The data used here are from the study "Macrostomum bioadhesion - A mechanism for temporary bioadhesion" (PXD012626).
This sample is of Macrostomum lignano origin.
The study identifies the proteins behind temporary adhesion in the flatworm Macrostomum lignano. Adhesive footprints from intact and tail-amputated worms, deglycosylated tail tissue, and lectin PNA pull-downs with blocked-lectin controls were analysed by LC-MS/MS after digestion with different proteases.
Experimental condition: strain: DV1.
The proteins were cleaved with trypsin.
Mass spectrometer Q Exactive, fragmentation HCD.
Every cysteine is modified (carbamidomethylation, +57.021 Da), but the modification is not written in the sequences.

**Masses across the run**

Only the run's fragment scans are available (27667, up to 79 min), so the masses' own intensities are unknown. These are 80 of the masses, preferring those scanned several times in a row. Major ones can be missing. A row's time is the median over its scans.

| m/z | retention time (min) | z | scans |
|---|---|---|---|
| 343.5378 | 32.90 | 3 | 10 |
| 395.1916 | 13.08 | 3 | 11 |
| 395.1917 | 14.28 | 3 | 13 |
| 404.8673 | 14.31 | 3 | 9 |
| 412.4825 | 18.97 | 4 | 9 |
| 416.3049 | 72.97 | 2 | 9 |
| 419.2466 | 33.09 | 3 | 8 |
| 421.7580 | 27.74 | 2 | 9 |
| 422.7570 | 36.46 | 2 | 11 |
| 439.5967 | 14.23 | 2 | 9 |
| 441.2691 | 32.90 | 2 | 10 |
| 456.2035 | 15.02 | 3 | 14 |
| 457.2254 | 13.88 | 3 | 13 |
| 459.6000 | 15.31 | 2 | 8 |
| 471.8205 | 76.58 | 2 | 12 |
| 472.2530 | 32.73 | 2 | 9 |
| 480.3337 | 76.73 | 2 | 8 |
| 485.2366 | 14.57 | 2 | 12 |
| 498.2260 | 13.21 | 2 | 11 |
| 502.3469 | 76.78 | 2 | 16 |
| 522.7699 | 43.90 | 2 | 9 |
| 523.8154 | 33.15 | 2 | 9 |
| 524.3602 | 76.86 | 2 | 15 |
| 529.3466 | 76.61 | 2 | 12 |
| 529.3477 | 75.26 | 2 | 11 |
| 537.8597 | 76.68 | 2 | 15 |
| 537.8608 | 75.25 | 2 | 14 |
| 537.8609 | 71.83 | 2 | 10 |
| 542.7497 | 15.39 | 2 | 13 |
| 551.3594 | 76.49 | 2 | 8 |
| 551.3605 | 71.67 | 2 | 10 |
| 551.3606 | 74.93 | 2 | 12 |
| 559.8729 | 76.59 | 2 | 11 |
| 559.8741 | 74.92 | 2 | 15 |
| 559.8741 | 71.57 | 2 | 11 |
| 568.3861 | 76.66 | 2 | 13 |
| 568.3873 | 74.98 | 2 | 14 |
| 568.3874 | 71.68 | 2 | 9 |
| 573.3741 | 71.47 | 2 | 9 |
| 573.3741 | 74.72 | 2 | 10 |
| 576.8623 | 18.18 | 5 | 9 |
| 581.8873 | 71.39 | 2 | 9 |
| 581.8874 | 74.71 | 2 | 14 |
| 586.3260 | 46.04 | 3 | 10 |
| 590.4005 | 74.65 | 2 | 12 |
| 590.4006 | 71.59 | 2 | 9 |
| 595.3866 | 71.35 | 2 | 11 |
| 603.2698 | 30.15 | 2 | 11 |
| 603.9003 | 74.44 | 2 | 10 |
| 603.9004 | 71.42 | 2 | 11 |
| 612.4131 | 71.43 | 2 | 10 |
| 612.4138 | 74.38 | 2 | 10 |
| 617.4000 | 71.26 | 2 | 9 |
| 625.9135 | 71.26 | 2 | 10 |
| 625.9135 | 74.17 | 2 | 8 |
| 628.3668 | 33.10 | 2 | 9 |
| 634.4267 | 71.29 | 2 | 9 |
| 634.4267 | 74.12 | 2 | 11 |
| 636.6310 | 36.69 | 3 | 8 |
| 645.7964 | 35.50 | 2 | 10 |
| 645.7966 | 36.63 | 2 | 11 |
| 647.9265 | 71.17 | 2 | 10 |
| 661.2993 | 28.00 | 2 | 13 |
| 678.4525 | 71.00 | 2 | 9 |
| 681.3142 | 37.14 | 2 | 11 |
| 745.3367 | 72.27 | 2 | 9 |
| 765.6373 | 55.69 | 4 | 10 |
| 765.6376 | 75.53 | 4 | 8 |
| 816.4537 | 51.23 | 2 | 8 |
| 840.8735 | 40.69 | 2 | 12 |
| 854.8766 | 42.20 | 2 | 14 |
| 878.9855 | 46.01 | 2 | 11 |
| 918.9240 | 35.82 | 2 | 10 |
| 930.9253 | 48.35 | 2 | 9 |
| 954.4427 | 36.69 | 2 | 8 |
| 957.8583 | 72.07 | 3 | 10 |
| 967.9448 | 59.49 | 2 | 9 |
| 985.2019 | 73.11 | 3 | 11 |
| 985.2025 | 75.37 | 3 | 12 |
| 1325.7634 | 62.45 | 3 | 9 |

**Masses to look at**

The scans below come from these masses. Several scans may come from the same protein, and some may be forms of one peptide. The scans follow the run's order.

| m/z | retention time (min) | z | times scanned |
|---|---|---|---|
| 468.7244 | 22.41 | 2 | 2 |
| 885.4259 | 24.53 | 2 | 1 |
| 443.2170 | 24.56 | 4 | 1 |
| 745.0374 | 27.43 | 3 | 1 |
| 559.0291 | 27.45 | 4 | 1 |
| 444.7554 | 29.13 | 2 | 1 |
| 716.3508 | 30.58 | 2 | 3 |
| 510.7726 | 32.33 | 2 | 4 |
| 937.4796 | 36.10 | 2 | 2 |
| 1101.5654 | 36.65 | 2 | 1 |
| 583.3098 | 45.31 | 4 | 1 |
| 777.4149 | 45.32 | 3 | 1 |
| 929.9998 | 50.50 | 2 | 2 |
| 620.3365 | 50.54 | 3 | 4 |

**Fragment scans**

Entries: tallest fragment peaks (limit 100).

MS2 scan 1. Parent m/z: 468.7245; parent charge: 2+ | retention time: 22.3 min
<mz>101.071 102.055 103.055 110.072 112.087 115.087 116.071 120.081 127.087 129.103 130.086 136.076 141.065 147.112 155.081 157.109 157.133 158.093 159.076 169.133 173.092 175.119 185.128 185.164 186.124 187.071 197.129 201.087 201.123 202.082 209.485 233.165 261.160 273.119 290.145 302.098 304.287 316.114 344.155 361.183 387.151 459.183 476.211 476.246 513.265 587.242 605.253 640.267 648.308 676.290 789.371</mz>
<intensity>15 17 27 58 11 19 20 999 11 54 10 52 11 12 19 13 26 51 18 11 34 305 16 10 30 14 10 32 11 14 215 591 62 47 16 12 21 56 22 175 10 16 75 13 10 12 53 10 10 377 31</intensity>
Peak identities:
y1 +R 175.119
y2 +D 290.145
y3 +A 361.183
y4 +D 476.211
y5 +E 605.253
y6 +A 676.290
y7 +I 789.371
b2 +FI 261.160
y1-H2O 157.109
y1-NH3 158.093
y2-NH3 273.119
y3-NH3 344.155
y4-NH3 459.183
y5-H2O 587.242
a2 233.165
internal IA-CO 157.133
internal DA-CO 159.076
internal AE-CO 173.092
internal IA 185.128
internal DA 187.071
internal AE 201.087
internal DAD 302.098
internal AED 316.114
internal AEDA 387.151
imm. E 102.055
imm. R-NH3 112.087
imm. F 120.081
Assignment: FIAEDADR, near certain
Source protein: Tropomyosin (A0A1I8HY95)

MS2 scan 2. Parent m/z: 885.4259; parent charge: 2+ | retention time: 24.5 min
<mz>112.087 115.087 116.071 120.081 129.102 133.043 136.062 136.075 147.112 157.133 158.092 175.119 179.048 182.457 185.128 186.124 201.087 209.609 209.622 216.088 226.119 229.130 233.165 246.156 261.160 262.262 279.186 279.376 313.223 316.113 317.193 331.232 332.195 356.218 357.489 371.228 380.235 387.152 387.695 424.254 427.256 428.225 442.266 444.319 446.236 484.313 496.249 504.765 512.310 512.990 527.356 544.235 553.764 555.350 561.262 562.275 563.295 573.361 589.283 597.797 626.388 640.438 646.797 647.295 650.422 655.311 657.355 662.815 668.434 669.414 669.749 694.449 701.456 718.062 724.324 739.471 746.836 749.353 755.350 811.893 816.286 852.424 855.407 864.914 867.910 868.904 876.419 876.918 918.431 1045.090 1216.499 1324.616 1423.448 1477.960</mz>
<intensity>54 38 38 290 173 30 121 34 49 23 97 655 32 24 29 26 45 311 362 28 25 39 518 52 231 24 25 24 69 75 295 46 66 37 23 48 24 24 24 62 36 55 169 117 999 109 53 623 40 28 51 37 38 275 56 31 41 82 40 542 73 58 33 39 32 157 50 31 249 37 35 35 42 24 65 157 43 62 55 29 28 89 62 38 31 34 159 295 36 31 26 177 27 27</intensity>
Peak identities:
y1 +R 175.119
y2 +A 246.156
y3 +A 317.193
y4 +E 446.236
y5 +D 561.262
y6 +Y 724.324
y7 +K 852.424
y8²⁺ +R 504.765
y9²⁺ +D 562.275
y10²⁺ +A 597.797
y11²⁺ +D 655.311
y13²⁺ +AE 755.350
y14²⁺ +I 811.893
b2 +FI 261.160
b3 +A 332.195
b8 918.431
b11 +KYD 1324.616
b11²⁺ 662.815
y1-NH3 158.092
y2-NH3 229.130
y4-H2O 428.225
y5-NH3 544.235
y8-NH3²⁺ 496.249
y9-NH3²⁺ 553.764
y10-NH3²⁺ 589.283
y11-NH3²⁺ 646.797
y13-NH3²⁺ 746.836
a2 233.165
prec-H2O²⁺ 876.419
prec-NH3²⁺ 876.918
internal IA-CO 157.133
internal IA 185.128
internal AE 201.087
internal AED 316.113
internal AEDA 387.152
internal DRKY 563.295
imm. R-NH3 112.087
imm. F 120.081
imm. Y 136.075
y11-NH3²⁺ M+1 647.295
Assignment: FIAEDADRKYDEAAR, near certain
Source protein: Tropomyosin (A0A1I8HY95)

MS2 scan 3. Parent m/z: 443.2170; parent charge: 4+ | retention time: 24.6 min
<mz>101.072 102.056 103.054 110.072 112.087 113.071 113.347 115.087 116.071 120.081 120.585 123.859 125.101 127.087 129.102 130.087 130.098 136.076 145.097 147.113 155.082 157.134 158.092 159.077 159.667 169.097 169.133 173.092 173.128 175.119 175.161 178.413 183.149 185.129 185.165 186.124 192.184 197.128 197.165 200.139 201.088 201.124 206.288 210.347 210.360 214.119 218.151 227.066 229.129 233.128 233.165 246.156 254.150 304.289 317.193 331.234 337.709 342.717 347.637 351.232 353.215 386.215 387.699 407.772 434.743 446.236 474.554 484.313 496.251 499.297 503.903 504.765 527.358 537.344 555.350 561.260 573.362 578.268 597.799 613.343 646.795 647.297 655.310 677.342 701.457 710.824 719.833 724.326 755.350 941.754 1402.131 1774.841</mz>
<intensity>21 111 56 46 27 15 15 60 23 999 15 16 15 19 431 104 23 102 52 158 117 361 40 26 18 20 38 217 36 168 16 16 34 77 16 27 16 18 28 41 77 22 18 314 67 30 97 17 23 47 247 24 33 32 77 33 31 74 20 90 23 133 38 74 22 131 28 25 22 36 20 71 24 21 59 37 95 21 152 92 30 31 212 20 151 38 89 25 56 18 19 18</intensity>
Same neutral mass as scan 2, at another charge and at about the same time. Shared peaks include scan 2's y3, y4, y5, y6, y8²⁺, y10²⁺, y11²⁺ and y13²⁺.
Peak identities:
y1 +R 175.119
y2 +A 246.156
y3 +A 317.193
y4 +E 446.236
y5 +D 561.260
y6 +Y 724.326
y8²⁺ +RK 504.765
y10²⁺ +AD 597.799
y11²⁺ +D 655.310
y12²⁺ +E 719.833
y13²⁺ +A 755.350
y13³⁺ 503.903
b6 647.297
y1-NH3 158.092
y2-NH3 229.129
y8-NH3²⁺ 496.251
y11-NH3²⁺ 646.795
y12-H2O²⁺ 710.824
a2 233.165
imm. E 102.056
imm. R-NH3 112.087
imm. F 120.081
imm. Y 136.076
Assignment: FIAEDADRKYDEAAR, near certain
Source protein: Tropomyosin (A0A1I8HY95)

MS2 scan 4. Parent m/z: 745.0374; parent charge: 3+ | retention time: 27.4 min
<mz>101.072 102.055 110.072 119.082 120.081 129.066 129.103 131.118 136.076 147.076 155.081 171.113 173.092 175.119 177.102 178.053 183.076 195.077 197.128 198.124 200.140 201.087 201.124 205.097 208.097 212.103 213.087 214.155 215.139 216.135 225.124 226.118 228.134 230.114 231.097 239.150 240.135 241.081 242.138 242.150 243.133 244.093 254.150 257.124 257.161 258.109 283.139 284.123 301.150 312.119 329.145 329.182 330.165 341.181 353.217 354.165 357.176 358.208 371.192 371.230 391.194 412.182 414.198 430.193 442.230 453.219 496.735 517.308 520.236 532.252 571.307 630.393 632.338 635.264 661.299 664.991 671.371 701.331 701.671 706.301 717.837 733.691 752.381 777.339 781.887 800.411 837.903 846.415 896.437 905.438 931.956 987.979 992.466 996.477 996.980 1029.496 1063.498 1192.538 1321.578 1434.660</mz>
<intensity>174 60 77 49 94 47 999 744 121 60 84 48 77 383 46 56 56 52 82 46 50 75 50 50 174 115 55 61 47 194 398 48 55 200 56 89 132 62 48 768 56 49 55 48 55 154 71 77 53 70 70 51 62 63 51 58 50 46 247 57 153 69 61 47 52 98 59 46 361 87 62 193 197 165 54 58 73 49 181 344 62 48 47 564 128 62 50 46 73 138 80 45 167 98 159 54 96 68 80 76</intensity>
Peak identities:
y1 +R 175.119
y3 +SE 391.194
y4 +E 520.236
y5 +D 635.264
y6 +A 706.301
y7 +A 777.339
y8 +K 905.438
y8²⁺ 453.219
y9 +S 992.466
y9²⁺ 496.735
y10 +A 1063.498
y10²⁺ 532.252
y11 +E 1192.538
y12 +E 1321.578
y12²⁺ 661.299
y13 +L 1434.660
y13²⁺ 717.837
y14²⁺ +K 781.887
y16²⁺ +TQ 896.437
y17²⁺ +A 931.956
y18²⁺ +E 996.477
b2 +LQ 242.150
b3 +E 371.192
b4 +A 442.230
y18-NH3²⁺ 987.979
b2-NH3 225.124
b3-NH3 354.165
a2 214.155
internal AT-H2O 155.081
internal AT 173.092
internal EA-H2O 183.076
internal SK-H2O 198.124
internal KA 200.140
internal EA 201.087
internal TQ-H2O 212.103
internal LE-CO 215.139
internal SK 216.135
internal TQ 230.114
internal LE 243.133
internal QK 257.161
internal QE 258.109
internal ATQ-H2O 283.139
internal ATQ 301.150
internal QEA 329.145
internal KLE-H2O 353.217
internal TQK 358.208
internal KLE 371.230
internal QEAT 430.193
imm. Q 101.072
imm. E 102.055
y18²⁺ M+1 996.980
Assignment: LQEATQKLEEASKAADESER, near certain
Source protein: Tropomyosin (A0A1I8HY95)

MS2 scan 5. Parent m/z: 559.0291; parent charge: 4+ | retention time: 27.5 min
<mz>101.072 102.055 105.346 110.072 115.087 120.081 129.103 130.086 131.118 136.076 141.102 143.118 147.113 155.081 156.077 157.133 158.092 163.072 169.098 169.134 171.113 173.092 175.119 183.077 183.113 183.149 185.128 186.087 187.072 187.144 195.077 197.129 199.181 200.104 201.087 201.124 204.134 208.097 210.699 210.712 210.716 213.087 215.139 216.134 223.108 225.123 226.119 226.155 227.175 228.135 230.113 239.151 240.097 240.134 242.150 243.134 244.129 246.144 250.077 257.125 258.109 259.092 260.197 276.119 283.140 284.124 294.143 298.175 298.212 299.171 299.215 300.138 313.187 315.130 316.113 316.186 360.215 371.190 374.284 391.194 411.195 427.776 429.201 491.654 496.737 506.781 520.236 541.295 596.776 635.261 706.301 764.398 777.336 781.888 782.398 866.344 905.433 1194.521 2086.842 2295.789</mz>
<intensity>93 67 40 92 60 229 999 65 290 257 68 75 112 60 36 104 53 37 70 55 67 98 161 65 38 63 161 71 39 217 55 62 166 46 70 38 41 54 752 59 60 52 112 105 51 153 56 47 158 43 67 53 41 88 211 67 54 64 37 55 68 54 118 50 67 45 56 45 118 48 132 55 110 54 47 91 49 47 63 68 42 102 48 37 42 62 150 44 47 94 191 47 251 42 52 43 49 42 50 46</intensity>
Same neutral mass as scan 4, at another charge and at about the same time. The peaks in common include that scan's y3, y4, y5, y6, y7, y8, y9²⁺ and y14²⁺.
Peak identities:
y1 +R 175.119
y3 +SE 391.194
y4 +E 520.236
y5 +D 635.261
y6 +A 706.301
y7 +A 777.336
y8 +K 905.433
y9²⁺ +S 496.737
y11²⁺ +EA 596.776
y14²⁺ +KLE 781.888
b2 +LQ 242.150
b3 +E 371.190
b14²⁺ 764.398
y1-NH3 158.092
b2-NH3 225.123
b7-NH3 782.398
imm. Q 101.072
imm. E 102.055
Assignment: LQEATQKLEEASKAADESER, near certain
Source protein: Tropomyosin (A0A1I8HY95)

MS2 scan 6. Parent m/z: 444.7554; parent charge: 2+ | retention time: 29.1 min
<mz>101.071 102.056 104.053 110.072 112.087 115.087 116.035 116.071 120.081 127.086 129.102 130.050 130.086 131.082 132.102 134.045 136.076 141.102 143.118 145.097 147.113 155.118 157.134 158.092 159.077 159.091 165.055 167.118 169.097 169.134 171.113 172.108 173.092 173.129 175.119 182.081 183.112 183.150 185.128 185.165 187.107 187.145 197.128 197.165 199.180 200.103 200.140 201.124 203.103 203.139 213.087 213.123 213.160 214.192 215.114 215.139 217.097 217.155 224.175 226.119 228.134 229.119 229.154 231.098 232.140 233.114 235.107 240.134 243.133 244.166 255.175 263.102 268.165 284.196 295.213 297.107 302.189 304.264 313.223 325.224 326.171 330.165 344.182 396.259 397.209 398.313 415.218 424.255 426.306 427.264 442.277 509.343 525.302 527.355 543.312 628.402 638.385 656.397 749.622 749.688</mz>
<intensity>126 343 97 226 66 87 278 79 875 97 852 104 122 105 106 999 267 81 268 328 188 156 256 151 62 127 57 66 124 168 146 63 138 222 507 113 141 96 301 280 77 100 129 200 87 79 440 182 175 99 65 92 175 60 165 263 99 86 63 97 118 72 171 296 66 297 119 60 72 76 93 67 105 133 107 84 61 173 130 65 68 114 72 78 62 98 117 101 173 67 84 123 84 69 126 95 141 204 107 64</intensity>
Peak identities:
y1 +D 134.045
y2 +V 233.114
b3 +KLA 313.223
b4 +I 426.306
b5 +T 527.355
b6 +E 656.397
y1-H2O 116.035
b2-H2O 224.175
b3-H2O 295.213
b5-H2O 509.343
b5-H2O²⁺ 255.175
b6-H2O 638.385
a2 214.192
a4 398.313
a6 628.402
imm. E 102.056
Assignment: KLAITEVD, near certain
Source protein: Tropomyosin (A0A1I8HY95)

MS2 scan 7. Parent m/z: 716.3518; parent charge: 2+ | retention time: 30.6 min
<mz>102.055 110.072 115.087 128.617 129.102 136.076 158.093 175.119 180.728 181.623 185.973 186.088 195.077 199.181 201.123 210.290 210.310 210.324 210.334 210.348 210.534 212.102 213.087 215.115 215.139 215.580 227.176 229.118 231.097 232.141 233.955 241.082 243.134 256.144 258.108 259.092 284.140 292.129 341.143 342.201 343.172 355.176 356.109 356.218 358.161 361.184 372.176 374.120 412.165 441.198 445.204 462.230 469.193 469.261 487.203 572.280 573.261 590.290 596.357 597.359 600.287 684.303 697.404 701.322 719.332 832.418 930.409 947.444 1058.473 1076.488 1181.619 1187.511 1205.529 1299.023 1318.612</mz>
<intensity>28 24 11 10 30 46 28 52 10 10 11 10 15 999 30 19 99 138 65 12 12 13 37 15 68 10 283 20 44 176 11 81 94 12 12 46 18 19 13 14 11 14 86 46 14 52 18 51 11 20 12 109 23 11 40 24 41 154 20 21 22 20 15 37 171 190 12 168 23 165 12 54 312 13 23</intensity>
Peak identities:
y1 +R 175.119
y2 +G 232.141
y3 +E 361.184
y4 +T 462.230
y5 +Q 590.290
y6 +E 719.332
y7 +L 832.418
y8 +D 947.444
y9 +E 1076.488
y10 +E 1205.529
y11 +I 1318.612
b2 +LI 227.176
b3 +E 356.218
b5 +ED 600.287
y1-NH3 158.093
y2-NH3 215.115
y3-H2O 343.172
y4-NH3 445.204
y5-H2O 572.280
y5-NH3 573.261
y6-H2O 701.322
y8-NH3 930.409
y9-H2O 1058.473
y10-H2O 1187.511
a2 199.181
internal DL-CO 201.123
internal TE-H2O 213.087
internal IE-CO 215.139
internal DL 229.118
internal TE 231.097
internal EE-H2O 241.082
internal IE 243.134
internal EQ 258.108
internal EE 259.092
internal EED-H2O 356.109
internal EDL 358.161
internal IEE 372.176
internal EED 374.120
internal IEED 487.203
imm. E 102.055
Assignment: LIEEDLEQTEGR, near certain
Source protein: Tropomyosin (A0A1I8HY95)

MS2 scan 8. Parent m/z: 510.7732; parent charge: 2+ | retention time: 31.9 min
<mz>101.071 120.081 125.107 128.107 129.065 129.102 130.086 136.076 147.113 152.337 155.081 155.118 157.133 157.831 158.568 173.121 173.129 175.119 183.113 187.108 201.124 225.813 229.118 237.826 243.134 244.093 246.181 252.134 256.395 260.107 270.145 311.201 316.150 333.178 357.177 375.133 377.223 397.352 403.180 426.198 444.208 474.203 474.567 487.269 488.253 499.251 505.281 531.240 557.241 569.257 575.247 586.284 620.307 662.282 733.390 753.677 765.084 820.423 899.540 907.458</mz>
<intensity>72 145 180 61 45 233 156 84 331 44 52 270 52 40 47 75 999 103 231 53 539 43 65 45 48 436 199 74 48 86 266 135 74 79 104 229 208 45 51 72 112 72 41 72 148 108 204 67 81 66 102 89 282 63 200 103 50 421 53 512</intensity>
Peak identities:
y1 +K 147.113
y2 +V 246.181
y3 +M 377.223
y4 +Q 505.281
y5 +D 620.307
y6 +L 733.390
y7 +S 820.423
y8 +S 907.458
b2 +LS 201.124
y1-H2O 129.102
y1-NH3 130.086
y4-H2O 487.269
y4-NH3 488.253
b2-H2O 183.113
b3-H2O 270.145
a2 173.129
internal LD 229.118
internal DQ 244.093
internal QM 260.107
internal SLD 316.150
internal LDQ 357.177
internal DQM 375.133
internal SSLD 403.180
internal SLDQ 444.208
internal DQMV 474.203
imm. Q 101.071
Assignment: LSSLDQMVK, near certain
Source protein: Tropomyosin (A0A1I8HY95)

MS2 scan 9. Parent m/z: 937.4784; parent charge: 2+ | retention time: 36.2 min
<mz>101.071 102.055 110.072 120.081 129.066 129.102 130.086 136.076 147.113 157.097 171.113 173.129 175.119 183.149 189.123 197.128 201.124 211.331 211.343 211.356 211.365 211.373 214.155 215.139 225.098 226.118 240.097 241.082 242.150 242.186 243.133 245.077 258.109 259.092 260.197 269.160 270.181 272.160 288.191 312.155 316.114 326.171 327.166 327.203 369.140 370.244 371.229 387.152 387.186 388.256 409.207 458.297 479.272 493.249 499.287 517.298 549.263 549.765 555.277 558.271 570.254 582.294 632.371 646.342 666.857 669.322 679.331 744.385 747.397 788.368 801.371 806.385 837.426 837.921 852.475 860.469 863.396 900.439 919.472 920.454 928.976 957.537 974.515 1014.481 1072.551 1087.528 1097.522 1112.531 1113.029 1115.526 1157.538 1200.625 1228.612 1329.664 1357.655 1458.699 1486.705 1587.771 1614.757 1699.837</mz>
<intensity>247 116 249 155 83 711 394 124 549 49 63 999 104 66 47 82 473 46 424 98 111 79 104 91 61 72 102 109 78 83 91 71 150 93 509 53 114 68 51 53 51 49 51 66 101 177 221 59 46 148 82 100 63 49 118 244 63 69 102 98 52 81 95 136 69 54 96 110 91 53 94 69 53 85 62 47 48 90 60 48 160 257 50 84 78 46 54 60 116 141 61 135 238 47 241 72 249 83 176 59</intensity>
Peak identities:
y1 +K 147.113
y2 +L 260.197
y3 +Q 388.256
y4 +E 517.298
y5 +E 646.342
y7 +TL 860.469
y8 +N 974.515
y12²⁺ 744.385
y14²⁺ +AD 837.426
b2 +SI 201.124
b3 +A 272.160
b4 +D 387.186
b7 +EER 801.371
b8 +V 900.439
b9 +N 1014.481
b10 +T 1115.526
b10²⁺ 558.271
b11 +L 1228.612
b12 +E 1357.655
b12²⁺ 679.331
b13 +E 1486.705
b14 +Q 1614.757
y1-H2O 129.102
y1-NH3 130.086
y2-H2O 242.186
y3-H2O 370.244
y3-NH3 371.229
y4-H2O 499.287
b10-H2O 1097.522
b10-H2O²⁺ 549.263
a2 173.129
a11 1200.625
a12 1329.664
a13 1458.699
prec-NH3²⁺ 928.976
internal TL-H2O 197.128
internal QL-CO 214.155
internal TL 215.139
internal EQ-H2O 240.097
internal EE-H2O 241.082
internal QL 242.150
internal LE 243.133
internal DE 245.077
internal EQ 258.109
internal EE 259.092
internal ADE 316.114
internal EEQ-H2O 369.140
internal EEQ 387.152
imm. Q 101.071
imm. E 102.055
b10-H2O²⁺ M+1 549.765
y14²⁺ M+1 837.921
Assignment: SIADEERVNTLEEQLK, very likely or SIADDERINTLEEQLK, long shot
Another sequence also explains some of the peaks.
Source protein: Tropomyosin (A0A1I8HY95)

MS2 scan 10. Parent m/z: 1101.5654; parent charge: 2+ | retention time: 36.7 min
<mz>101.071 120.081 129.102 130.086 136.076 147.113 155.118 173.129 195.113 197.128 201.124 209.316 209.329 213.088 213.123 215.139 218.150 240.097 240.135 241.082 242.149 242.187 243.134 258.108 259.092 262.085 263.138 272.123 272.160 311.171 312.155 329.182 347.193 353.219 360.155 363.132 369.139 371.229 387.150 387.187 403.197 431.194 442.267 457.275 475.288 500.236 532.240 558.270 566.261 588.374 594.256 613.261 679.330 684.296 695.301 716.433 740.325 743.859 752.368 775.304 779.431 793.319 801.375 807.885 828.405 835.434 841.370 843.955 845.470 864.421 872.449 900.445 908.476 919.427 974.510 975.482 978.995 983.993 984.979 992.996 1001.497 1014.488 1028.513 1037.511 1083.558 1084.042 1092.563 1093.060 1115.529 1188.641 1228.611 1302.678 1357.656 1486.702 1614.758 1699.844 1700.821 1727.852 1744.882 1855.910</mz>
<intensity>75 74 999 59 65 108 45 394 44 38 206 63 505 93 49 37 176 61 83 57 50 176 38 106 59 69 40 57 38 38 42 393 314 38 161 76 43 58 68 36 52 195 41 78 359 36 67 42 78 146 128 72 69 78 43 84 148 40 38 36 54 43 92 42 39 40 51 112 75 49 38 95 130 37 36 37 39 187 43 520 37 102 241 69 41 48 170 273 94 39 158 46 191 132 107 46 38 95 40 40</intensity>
Against scan 9, the neutral mass is about 328.17 Da heavier. Recurring here: that scan's b10, b10²⁺, b11, b12, b12²⁺, b13, b14 and y1. Moved by the same mass: that scan's y2 to 588.374 (y5 here), y3 to 716.433 (y6 here), y4 to 845.470 (y7 here), y5 to 974.510 (y8 here), y7 to 1188.641 (y10 here).
Peak identities:
y1 +K 147.113
y2 +A 218.150
y3 +E 347.193
y4 +K 475.288
y5 +L 588.374
y6 +Q 716.433
y7 +E 845.470
y8 +E 974.510
y10 +TL 1188.641
y11 +N 1302.678
y13²⁺ +RV 779.431
y14²⁺ +E 843.955
y15²⁺ +E 908.476
y17²⁺ +AD 1001.497
b2 +SI 201.124
b3 +A 272.160
b4 +D 387.187
b7 +EER 801.375
b8 +V 900.445
b9 +N 1014.488
b10 +T 1115.529
b10²⁺ 558.270
b11 +L 1228.611
b12 +E 1357.656
b12²⁺ 679.330
b13 +E 1486.702
b13²⁺ 743.859
b14 +Q 1614.758
b14²⁺ 807.885
b15 +L 1727.852
b15²⁺ 864.421
b16 +K 1855.910
b17²⁺ +E 992.996
b18²⁺ +A 1028.513
y1-H2O 129.102
y1-NH3 130.086
y3-H2O 329.182
y4-H2O 457.275
y14-NH3²⁺ 835.434
b17-H2O²⁺ 983.993
a2 173.129
a8 872.449
a15 1699.844
prec-H2O²⁺ 1092.563
prec-NH3²⁺ 1093.060
internal TL-H2O 197.128
internal TL 215.139
internal EQ-H2O 240.097
internal EE-H2O 241.082
internal QL 242.149
internal LK 242.187
internal LE 243.134
internal EQ 258.108
internal EE 259.092
internal LKE-H2O 353.219
internal EEQ-H2O 369.139
internal LKE 371.229
internal EEQ 387.150
internal LKEA 442.267
internal LEEQ 500.236
imm. Q 101.071
Assignment: SIADEERVNTLEEQLKEAK, near certain
Source protein: Tropomyosin (A0A1I8HY95)

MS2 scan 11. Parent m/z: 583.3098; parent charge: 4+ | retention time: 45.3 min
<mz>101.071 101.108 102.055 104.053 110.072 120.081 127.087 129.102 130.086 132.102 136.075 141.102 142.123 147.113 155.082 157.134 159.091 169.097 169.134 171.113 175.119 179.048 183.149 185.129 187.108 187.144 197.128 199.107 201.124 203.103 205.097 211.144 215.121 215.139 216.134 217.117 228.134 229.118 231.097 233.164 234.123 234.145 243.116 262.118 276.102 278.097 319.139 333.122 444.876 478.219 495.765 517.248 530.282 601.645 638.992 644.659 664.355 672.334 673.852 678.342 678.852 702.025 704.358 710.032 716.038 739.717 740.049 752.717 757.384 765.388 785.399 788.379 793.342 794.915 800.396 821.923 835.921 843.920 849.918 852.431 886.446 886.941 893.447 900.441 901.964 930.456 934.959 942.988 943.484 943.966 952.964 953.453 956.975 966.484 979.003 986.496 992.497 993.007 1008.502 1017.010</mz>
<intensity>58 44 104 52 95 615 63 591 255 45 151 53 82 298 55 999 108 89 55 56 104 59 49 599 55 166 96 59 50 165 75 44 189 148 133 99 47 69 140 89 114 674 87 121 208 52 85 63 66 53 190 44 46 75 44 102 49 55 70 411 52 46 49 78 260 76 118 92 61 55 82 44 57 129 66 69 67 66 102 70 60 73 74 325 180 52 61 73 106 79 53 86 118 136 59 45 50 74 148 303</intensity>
Peak identities:
y1 +K 147.113
y2 +S 234.145
y9²⁺ 495.765
y12²⁺ +RAE 673.852
y14²⁺ +LE 794.915
y14³⁺ 530.282
y15²⁺ +D 852.431
y16²⁺ +V 901.964
y16³⁺ 601.645
y17²⁺ +E 966.484
y17³⁺ 644.659
y18²⁺ +T 1017.010
y18³⁺ 678.342
y19³⁺ +I 716.038
y20³⁺ +A 739.717
b2 +LA 185.129
y1-H2O 129.102
y1-NH3 130.086
y2-H2O 216.134
y2-NH3 217.117
y15-NH3²⁺ 843.920
y16-NH3²⁺ 893.447
y18-NH3²⁺ 1008.502
a2 157.134
internal IT-CO 187.144
internal IT-H2O 197.128
internal EV-CO 201.124
internal TE-CO 203.103
internal IT 215.139
internal EV 229.118
internal TE 231.097
imm. K 101.108
imm. E 102.055
y20³⁺ M+1 740.049
Assignment: LAITEVDLERAESRLEAAESK, near certain
Source protein: Tropomyosin (A0A1I8HY95)

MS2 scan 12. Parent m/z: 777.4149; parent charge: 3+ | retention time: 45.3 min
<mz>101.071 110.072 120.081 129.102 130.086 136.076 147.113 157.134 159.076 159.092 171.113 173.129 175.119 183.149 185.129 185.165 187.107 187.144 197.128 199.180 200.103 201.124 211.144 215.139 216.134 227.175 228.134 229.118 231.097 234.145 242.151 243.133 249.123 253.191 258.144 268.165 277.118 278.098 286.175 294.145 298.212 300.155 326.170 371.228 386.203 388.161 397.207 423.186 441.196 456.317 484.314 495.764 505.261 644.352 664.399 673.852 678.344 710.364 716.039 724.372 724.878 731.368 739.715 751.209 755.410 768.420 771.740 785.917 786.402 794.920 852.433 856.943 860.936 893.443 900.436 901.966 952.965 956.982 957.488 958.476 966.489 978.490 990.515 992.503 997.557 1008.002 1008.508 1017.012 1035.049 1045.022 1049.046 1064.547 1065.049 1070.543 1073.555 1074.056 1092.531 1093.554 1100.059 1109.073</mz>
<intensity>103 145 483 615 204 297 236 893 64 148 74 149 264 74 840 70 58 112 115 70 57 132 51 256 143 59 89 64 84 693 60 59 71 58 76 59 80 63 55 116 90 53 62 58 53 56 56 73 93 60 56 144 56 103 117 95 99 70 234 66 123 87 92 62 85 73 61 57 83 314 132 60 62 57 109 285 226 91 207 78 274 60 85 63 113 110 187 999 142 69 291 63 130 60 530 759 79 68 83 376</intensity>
Same neutral mass as scan 11, at another charge and at about the same time. The peaks in common include that scan's y14²⁺, y15²⁺, y16²⁺, y17²⁺, y18²⁺, y18³⁺, y19³⁺ and y20³⁺.
Peak identities:
y1 +K 147.113
y2 +S 234.145
y5 +AAE 505.261
y9 990.515
y9²⁺ 495.764
y12²⁺ +RAE 673.852
y14²⁺ +LE 794.920
y15²⁺ +D 852.433
y16²⁺ +V 901.966
y17²⁺ +E 966.489
y18²⁺ +T 1017.012
y18³⁺ 678.344
y19²⁺ +I 1073.555
y19³⁺ 716.039
y20²⁺ +A 1109.073
y20³⁺ 739.715
b2 +LA 185.129
b3 +I 298.212
b19²⁺ 1049.046
y1-H2O 129.102
y1-NH3 130.086
y2-H2O 216.134
y14-H2O²⁺ 785.917
y14-NH3²⁺ 786.402
y17-H2O²⁺ 957.488
y18-H2O²⁺ 1008.002
y19-H2O²⁺ 1064.547
y19-NH3²⁺ 1065.049
y20-H2O²⁺ 1100.059
a2 157.134
prec-NH3³⁺ 771.740
internal IT-CO 187.144
internal IT-H2O 197.128
internal EV-CO 201.124
internal IT 215.139
internal EV 229.118
internal TE 231.097
internal LE 243.133
internal AIT-H2O 268.165
internal AIT 286.175
y18-H2O²⁺ M+1 1008.508
y19²⁺ M+1 1074.056
Assignment: LAITEVDLERAESRLEAAESK, near certain
Source protein: Tropomyosin (A0A1I8HY95)

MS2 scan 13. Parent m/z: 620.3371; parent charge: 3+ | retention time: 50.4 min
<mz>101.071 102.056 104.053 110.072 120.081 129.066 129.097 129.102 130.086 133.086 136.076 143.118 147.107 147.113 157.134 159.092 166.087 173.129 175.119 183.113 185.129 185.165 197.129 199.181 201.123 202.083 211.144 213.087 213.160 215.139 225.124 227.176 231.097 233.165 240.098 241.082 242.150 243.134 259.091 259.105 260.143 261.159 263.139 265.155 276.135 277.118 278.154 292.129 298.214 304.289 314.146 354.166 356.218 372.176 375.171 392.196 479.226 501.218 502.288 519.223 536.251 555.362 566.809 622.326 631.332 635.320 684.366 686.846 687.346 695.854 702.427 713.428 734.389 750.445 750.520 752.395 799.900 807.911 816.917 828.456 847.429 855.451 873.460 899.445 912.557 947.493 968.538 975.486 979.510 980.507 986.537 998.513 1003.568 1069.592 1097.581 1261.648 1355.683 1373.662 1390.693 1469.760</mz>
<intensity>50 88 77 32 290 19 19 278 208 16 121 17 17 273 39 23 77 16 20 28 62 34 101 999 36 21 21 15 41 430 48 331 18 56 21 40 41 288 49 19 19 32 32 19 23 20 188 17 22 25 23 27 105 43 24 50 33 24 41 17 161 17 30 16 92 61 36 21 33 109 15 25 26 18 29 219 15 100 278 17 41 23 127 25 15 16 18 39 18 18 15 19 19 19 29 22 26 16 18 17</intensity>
Peak identities:
y1 +K 147.113
y2 +M 278.154
y3 +N 392.196
y4 +S 479.226
y5 +G 536.251
y6 +V 635.320
y7 +V 734.389
y9 +LR 1003.568
y9²⁺ 502.288
y10²⁺ +E 566.809
y11 +E 1261.648
y11²⁺ 631.332
y12 +E 1390.693
y12²⁺ 695.854
y13²⁺ +L 752.395
y14²⁺ +E 816.917
y15²⁺ +L 873.460
b2 +IL 227.176
b3 +E 356.218
y1-H2O 129.102
y1-NH3 130.086
y2-H2O 260.143
y3-NH3 375.171
y5-NH3 519.223
y9-NH3 986.537
y11-H2O²⁺ 622.326
y12-NH3 1373.662
y12-H2O²⁺ 686.846
y12-NH3²⁺ 687.346
y14-H2O²⁺ 807.911
a2 199.181
internal SN 202.083
internal LE-CO 215.139
internal LE-H2O 225.124
internal EE-CO 231.097
internal EE-H2O 241.082
internal LE 243.134
internal EE 259.091
internal GSN 259.105
internal ELE-H2O 354.166
internal ELE 372.176
internal ELEE 501.218
imm. E 102.056
imm. M 104.053
Assignment: ILELEEELRVVGSNMK, near certain
Source protein: Tropomyosin (A0A1I8HY95)

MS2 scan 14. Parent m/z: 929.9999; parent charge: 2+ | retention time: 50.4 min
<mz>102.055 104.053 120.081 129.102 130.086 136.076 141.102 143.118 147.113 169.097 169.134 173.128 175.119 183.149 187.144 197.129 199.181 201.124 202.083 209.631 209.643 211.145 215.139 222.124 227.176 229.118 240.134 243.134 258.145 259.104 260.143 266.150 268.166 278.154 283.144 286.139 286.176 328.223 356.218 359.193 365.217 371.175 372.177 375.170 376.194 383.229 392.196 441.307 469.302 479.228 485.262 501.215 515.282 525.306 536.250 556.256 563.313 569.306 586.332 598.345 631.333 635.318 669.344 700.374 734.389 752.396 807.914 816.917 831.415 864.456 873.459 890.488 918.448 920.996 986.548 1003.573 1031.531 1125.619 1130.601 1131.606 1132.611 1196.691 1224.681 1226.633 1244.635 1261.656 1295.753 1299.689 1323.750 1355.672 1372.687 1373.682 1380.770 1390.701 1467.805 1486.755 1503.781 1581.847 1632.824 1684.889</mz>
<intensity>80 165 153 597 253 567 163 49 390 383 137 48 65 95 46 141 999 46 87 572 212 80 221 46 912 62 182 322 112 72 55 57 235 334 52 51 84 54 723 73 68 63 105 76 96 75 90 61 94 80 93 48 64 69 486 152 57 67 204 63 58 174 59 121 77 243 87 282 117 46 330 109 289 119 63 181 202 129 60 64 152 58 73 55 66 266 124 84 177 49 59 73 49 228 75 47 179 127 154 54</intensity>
Same neutral mass as scan 13, in a different charge state and at about the same time. The peaks in common include that scan's y7, y9, y11, y11²⁺, y12, y13²⁺, y14²⁺ and y15²⁺.
Peak identities:
y1 +K 147.113
y2 +M 278.154
y3 +N 392.196
y4 +S 479.228
y5 +G 536.250
y6 +V 635.318
y7 +V 734.389
y8 +R 890.488
y9 +L 1003.573
y10 +E 1132.611
y11 +E 1261.656
y11²⁺ 631.333
y12 +E 1390.701
y13 +L 1503.781
y13²⁺ 752.396
y14 +E 1632.824
y14²⁺ 816.917
y15²⁺ +L 873.459
b2 +IL 227.176
b3 +E 356.218
b4 +L 469.302
b5 +E 598.345
b9 1125.619
b9²⁺ 563.313
b10 +V 1224.681
b11 +V 1323.750
b12 +G 1380.770
b13 +S 1467.805
b14 +N 1581.847
y1-H2O 129.102
y1-NH3 130.086
y2-H2O 260.143
y3-NH3 375.170
y9-NH3 986.548
y11-NH3 1244.635
y12-H2O 1372.687
y12-NH3 1373.682
y13-NH3 1486.755
y14-H2O²⁺ 807.914
y15-H2O²⁺ 864.456
a2 199.181
a3 328.223
a4 441.307
a10 1196.691
a11 1295.753
prec-H2O²⁺ 920.996
internal SN 202.083
internal LE-CO 215.139
internal LE 243.134
internal GSN 259.104
internal ELE 372.177
internal LELE 485.262
imm. E 102.055
imm. M 104.053
Assignment: ILELEEELRVVGSNMK, near certain
Source protein: Tropomyosin (A0A1I8HY95)

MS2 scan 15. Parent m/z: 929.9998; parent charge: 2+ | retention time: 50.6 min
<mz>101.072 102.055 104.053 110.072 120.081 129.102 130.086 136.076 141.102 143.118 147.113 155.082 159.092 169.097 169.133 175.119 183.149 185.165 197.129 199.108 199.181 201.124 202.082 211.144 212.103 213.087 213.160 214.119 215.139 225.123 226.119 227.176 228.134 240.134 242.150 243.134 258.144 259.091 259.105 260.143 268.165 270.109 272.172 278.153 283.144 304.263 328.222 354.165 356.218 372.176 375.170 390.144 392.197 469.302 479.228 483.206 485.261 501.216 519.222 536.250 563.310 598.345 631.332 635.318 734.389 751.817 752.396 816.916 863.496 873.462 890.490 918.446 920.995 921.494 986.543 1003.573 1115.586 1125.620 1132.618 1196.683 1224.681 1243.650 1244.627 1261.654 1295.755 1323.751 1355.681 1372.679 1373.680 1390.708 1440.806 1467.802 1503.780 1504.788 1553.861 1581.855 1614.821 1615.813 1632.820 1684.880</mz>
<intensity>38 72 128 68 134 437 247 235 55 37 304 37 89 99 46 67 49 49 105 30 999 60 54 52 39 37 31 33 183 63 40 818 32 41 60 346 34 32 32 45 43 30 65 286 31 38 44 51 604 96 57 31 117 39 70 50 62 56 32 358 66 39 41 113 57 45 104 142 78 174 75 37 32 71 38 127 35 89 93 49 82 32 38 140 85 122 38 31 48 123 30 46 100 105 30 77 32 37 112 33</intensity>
The same precursor as scan 14 and at about the same time. Recurring here: that scan's y11, y11²⁺, y12, y13, y13²⁺, y14, y14²⁺ and y15²⁺.
Peak identities:
y1 +K 147.113
y2 +M 278.153
y3 +N 392.197
y4 +S 479.228
y5 +G 536.250
y6 +V 635.318
y7 +V 734.389
y8 +R 890.490
y9 +L 1003.573
y10 +E 1132.618
y11 +E 1261.654
y11²⁺ 631.332
y12 +E 1390.708
y13 +L 1503.780
y13²⁺ 752.396
y14 +E 1632.820
y14²⁺ 816.916
y15²⁺ +L 873.462
b2 +IL 227.176
b3 +E 356.218
b4 +L 469.302
b5 +E 598.345
b9 1125.620
b9²⁺ 563.310
b10 +V 1224.681
b11 +V 1323.751
b13 +GS 1467.802
b14 +N 1581.855
y1-H2O 129.102
y1-NH3 130.086
y2-H2O 260.143
y3-NH3 375.170
y5-NH3 519.222
y9-NH3 986.543
y10-NH3 1115.586
y11-H2O 1243.650
y11-NH3 1244.627
y12-H2O 1372.679
y12-NH3 1373.680
y14-H2O 1614.821
y14-NH3 1615.813
a2 199.181
a3 328.222
a10 1196.683
a11 1295.755
a14 1553.861
prec-H2O²⁺ 920.995
prec-NH3²⁺ 921.494
internal SN 202.082
internal LE-CO 215.139
internal LE-H2O 225.123
internal LE 243.134
internal EE 259.091
internal GSN 259.105
internal ELE-H2O 354.165
internal ELE 372.176
internal GSNM 390.144
internal LELE 485.261
internal ELEE 501.216
imm. E 102.055
imm. M 104.053
y13 M+1 1504.788
Assignment: ILELEEELRVVGSNMK, near certain
Source protein: Tropomyosin (A0A1I8HY95)

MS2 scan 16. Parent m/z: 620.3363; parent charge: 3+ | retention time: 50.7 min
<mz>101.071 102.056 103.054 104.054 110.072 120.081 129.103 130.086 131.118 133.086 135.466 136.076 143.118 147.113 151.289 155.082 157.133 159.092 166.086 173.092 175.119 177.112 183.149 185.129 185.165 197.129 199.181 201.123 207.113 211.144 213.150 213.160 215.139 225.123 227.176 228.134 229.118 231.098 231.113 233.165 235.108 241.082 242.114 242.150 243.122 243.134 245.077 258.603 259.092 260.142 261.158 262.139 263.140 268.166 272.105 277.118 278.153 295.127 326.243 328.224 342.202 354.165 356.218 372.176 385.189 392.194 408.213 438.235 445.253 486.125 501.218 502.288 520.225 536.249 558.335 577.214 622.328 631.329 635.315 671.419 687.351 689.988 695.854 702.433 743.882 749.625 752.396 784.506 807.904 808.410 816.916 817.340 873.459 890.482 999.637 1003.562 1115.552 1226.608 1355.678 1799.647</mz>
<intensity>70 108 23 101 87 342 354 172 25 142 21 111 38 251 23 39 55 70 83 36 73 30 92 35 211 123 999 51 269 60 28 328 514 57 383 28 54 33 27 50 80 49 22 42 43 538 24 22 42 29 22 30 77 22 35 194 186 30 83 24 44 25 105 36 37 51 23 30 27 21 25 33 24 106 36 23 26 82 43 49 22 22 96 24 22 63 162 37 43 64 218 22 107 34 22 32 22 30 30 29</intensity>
The same neutral mass as scan 14, in a different charge state and at about the same time. The peaks in common include that scan's y5, y6, y8, y9, y11²⁺, y13²⁺, y14²⁺ and y15²⁺.
Peak identities:
y1 +K 147.113
y2 +M 278.153
y3 +N 392.194
y5 +GS 536.249
y6 +V 635.315
y8 +RV 890.482
y9 +L 1003.562
y9²⁺ 502.288
y11²⁺ +EE 631.329
y12²⁺ +E 695.854
y13²⁺ +L 752.396
y14²⁺ +E 816.916
y15²⁺ +L 873.459
b2 +IL 227.176
b3 +E 356.218
y1-H2O 129.103
y1-NH3 130.086
y2-H2O 260.142
y4-H2O²⁺ 231.113
y11-H2O²⁺ 622.328
y13-NH3²⁺ 743.882
y14-H2O²⁺ 807.904
y14-NH3²⁺ 808.410
a2 199.181
a3 328.224
internal ELE-H2O 354.165
internal ELE 372.176
internal ELEE 501.218
imm. E 102.056
imm. M 104.054
Assignment: ILELEEELRVVGSNMK, near certain
Source protein: Tropomyosin (A0A1I8HY95)

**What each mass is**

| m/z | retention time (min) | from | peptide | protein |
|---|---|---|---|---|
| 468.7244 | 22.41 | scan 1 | FIAEDADR | Tropomyosin (A0A1I8HY95) |
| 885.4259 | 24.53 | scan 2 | FIAEDADRKYDEAAR | Tropomyosin (A0A1I8HY95) |
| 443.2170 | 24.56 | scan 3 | FIAEDADRKYDEAAR | Tropomyosin (A0A1I8HY95) |
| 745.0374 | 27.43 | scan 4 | LQEATQKLEEASKAADESER | Tropomyosin (A0A1I8HY95) |
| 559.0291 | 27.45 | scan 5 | LQEATQKLEEASKAADESER | Tropomyosin (A0A1I8HY95) |
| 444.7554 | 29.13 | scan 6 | KLAITEVD | Tropomyosin (A0A1I8HY95) |
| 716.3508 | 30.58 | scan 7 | LIEEDLEQTEGR | Tropomyosin (A0A1I8HY95) |
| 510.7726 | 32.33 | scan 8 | LSSLDQMVK | Tropomyosin (A0A1I8HY95) |
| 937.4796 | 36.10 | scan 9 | SIADEERVNTLEEQLK | Tropomyosin (A0A1I8HY95) |
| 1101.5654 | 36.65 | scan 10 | SIADEERVNTLEEQLKEAK | Tropomyosin (A0A1I8HY95) |
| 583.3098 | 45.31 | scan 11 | LAITEVDLERAESRLEAAESK | Tropomyosin (A0A1I8HY95) |
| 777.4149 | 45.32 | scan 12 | LAITEVDLERAESRLEAAESK | Tropomyosin (A0A1I8HY95) |
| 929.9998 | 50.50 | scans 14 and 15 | ILELEEELRVVGSNMK | Tropomyosin (A0A1I8HY95) |
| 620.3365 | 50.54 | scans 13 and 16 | ILELEEELRVVGSNMK | Tropomyosin (A0A1I8HY95) |

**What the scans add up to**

- Scans 1, 2, 3, 4, 5, 6, 7, 8, 9, 10, 11, 12, 13, 14, 15 and 16: 10 peptides of Tropomyosin (A0A1I8HY95). These scans cover residues 94-125, 141-149 and 170-241 of its 394 residues.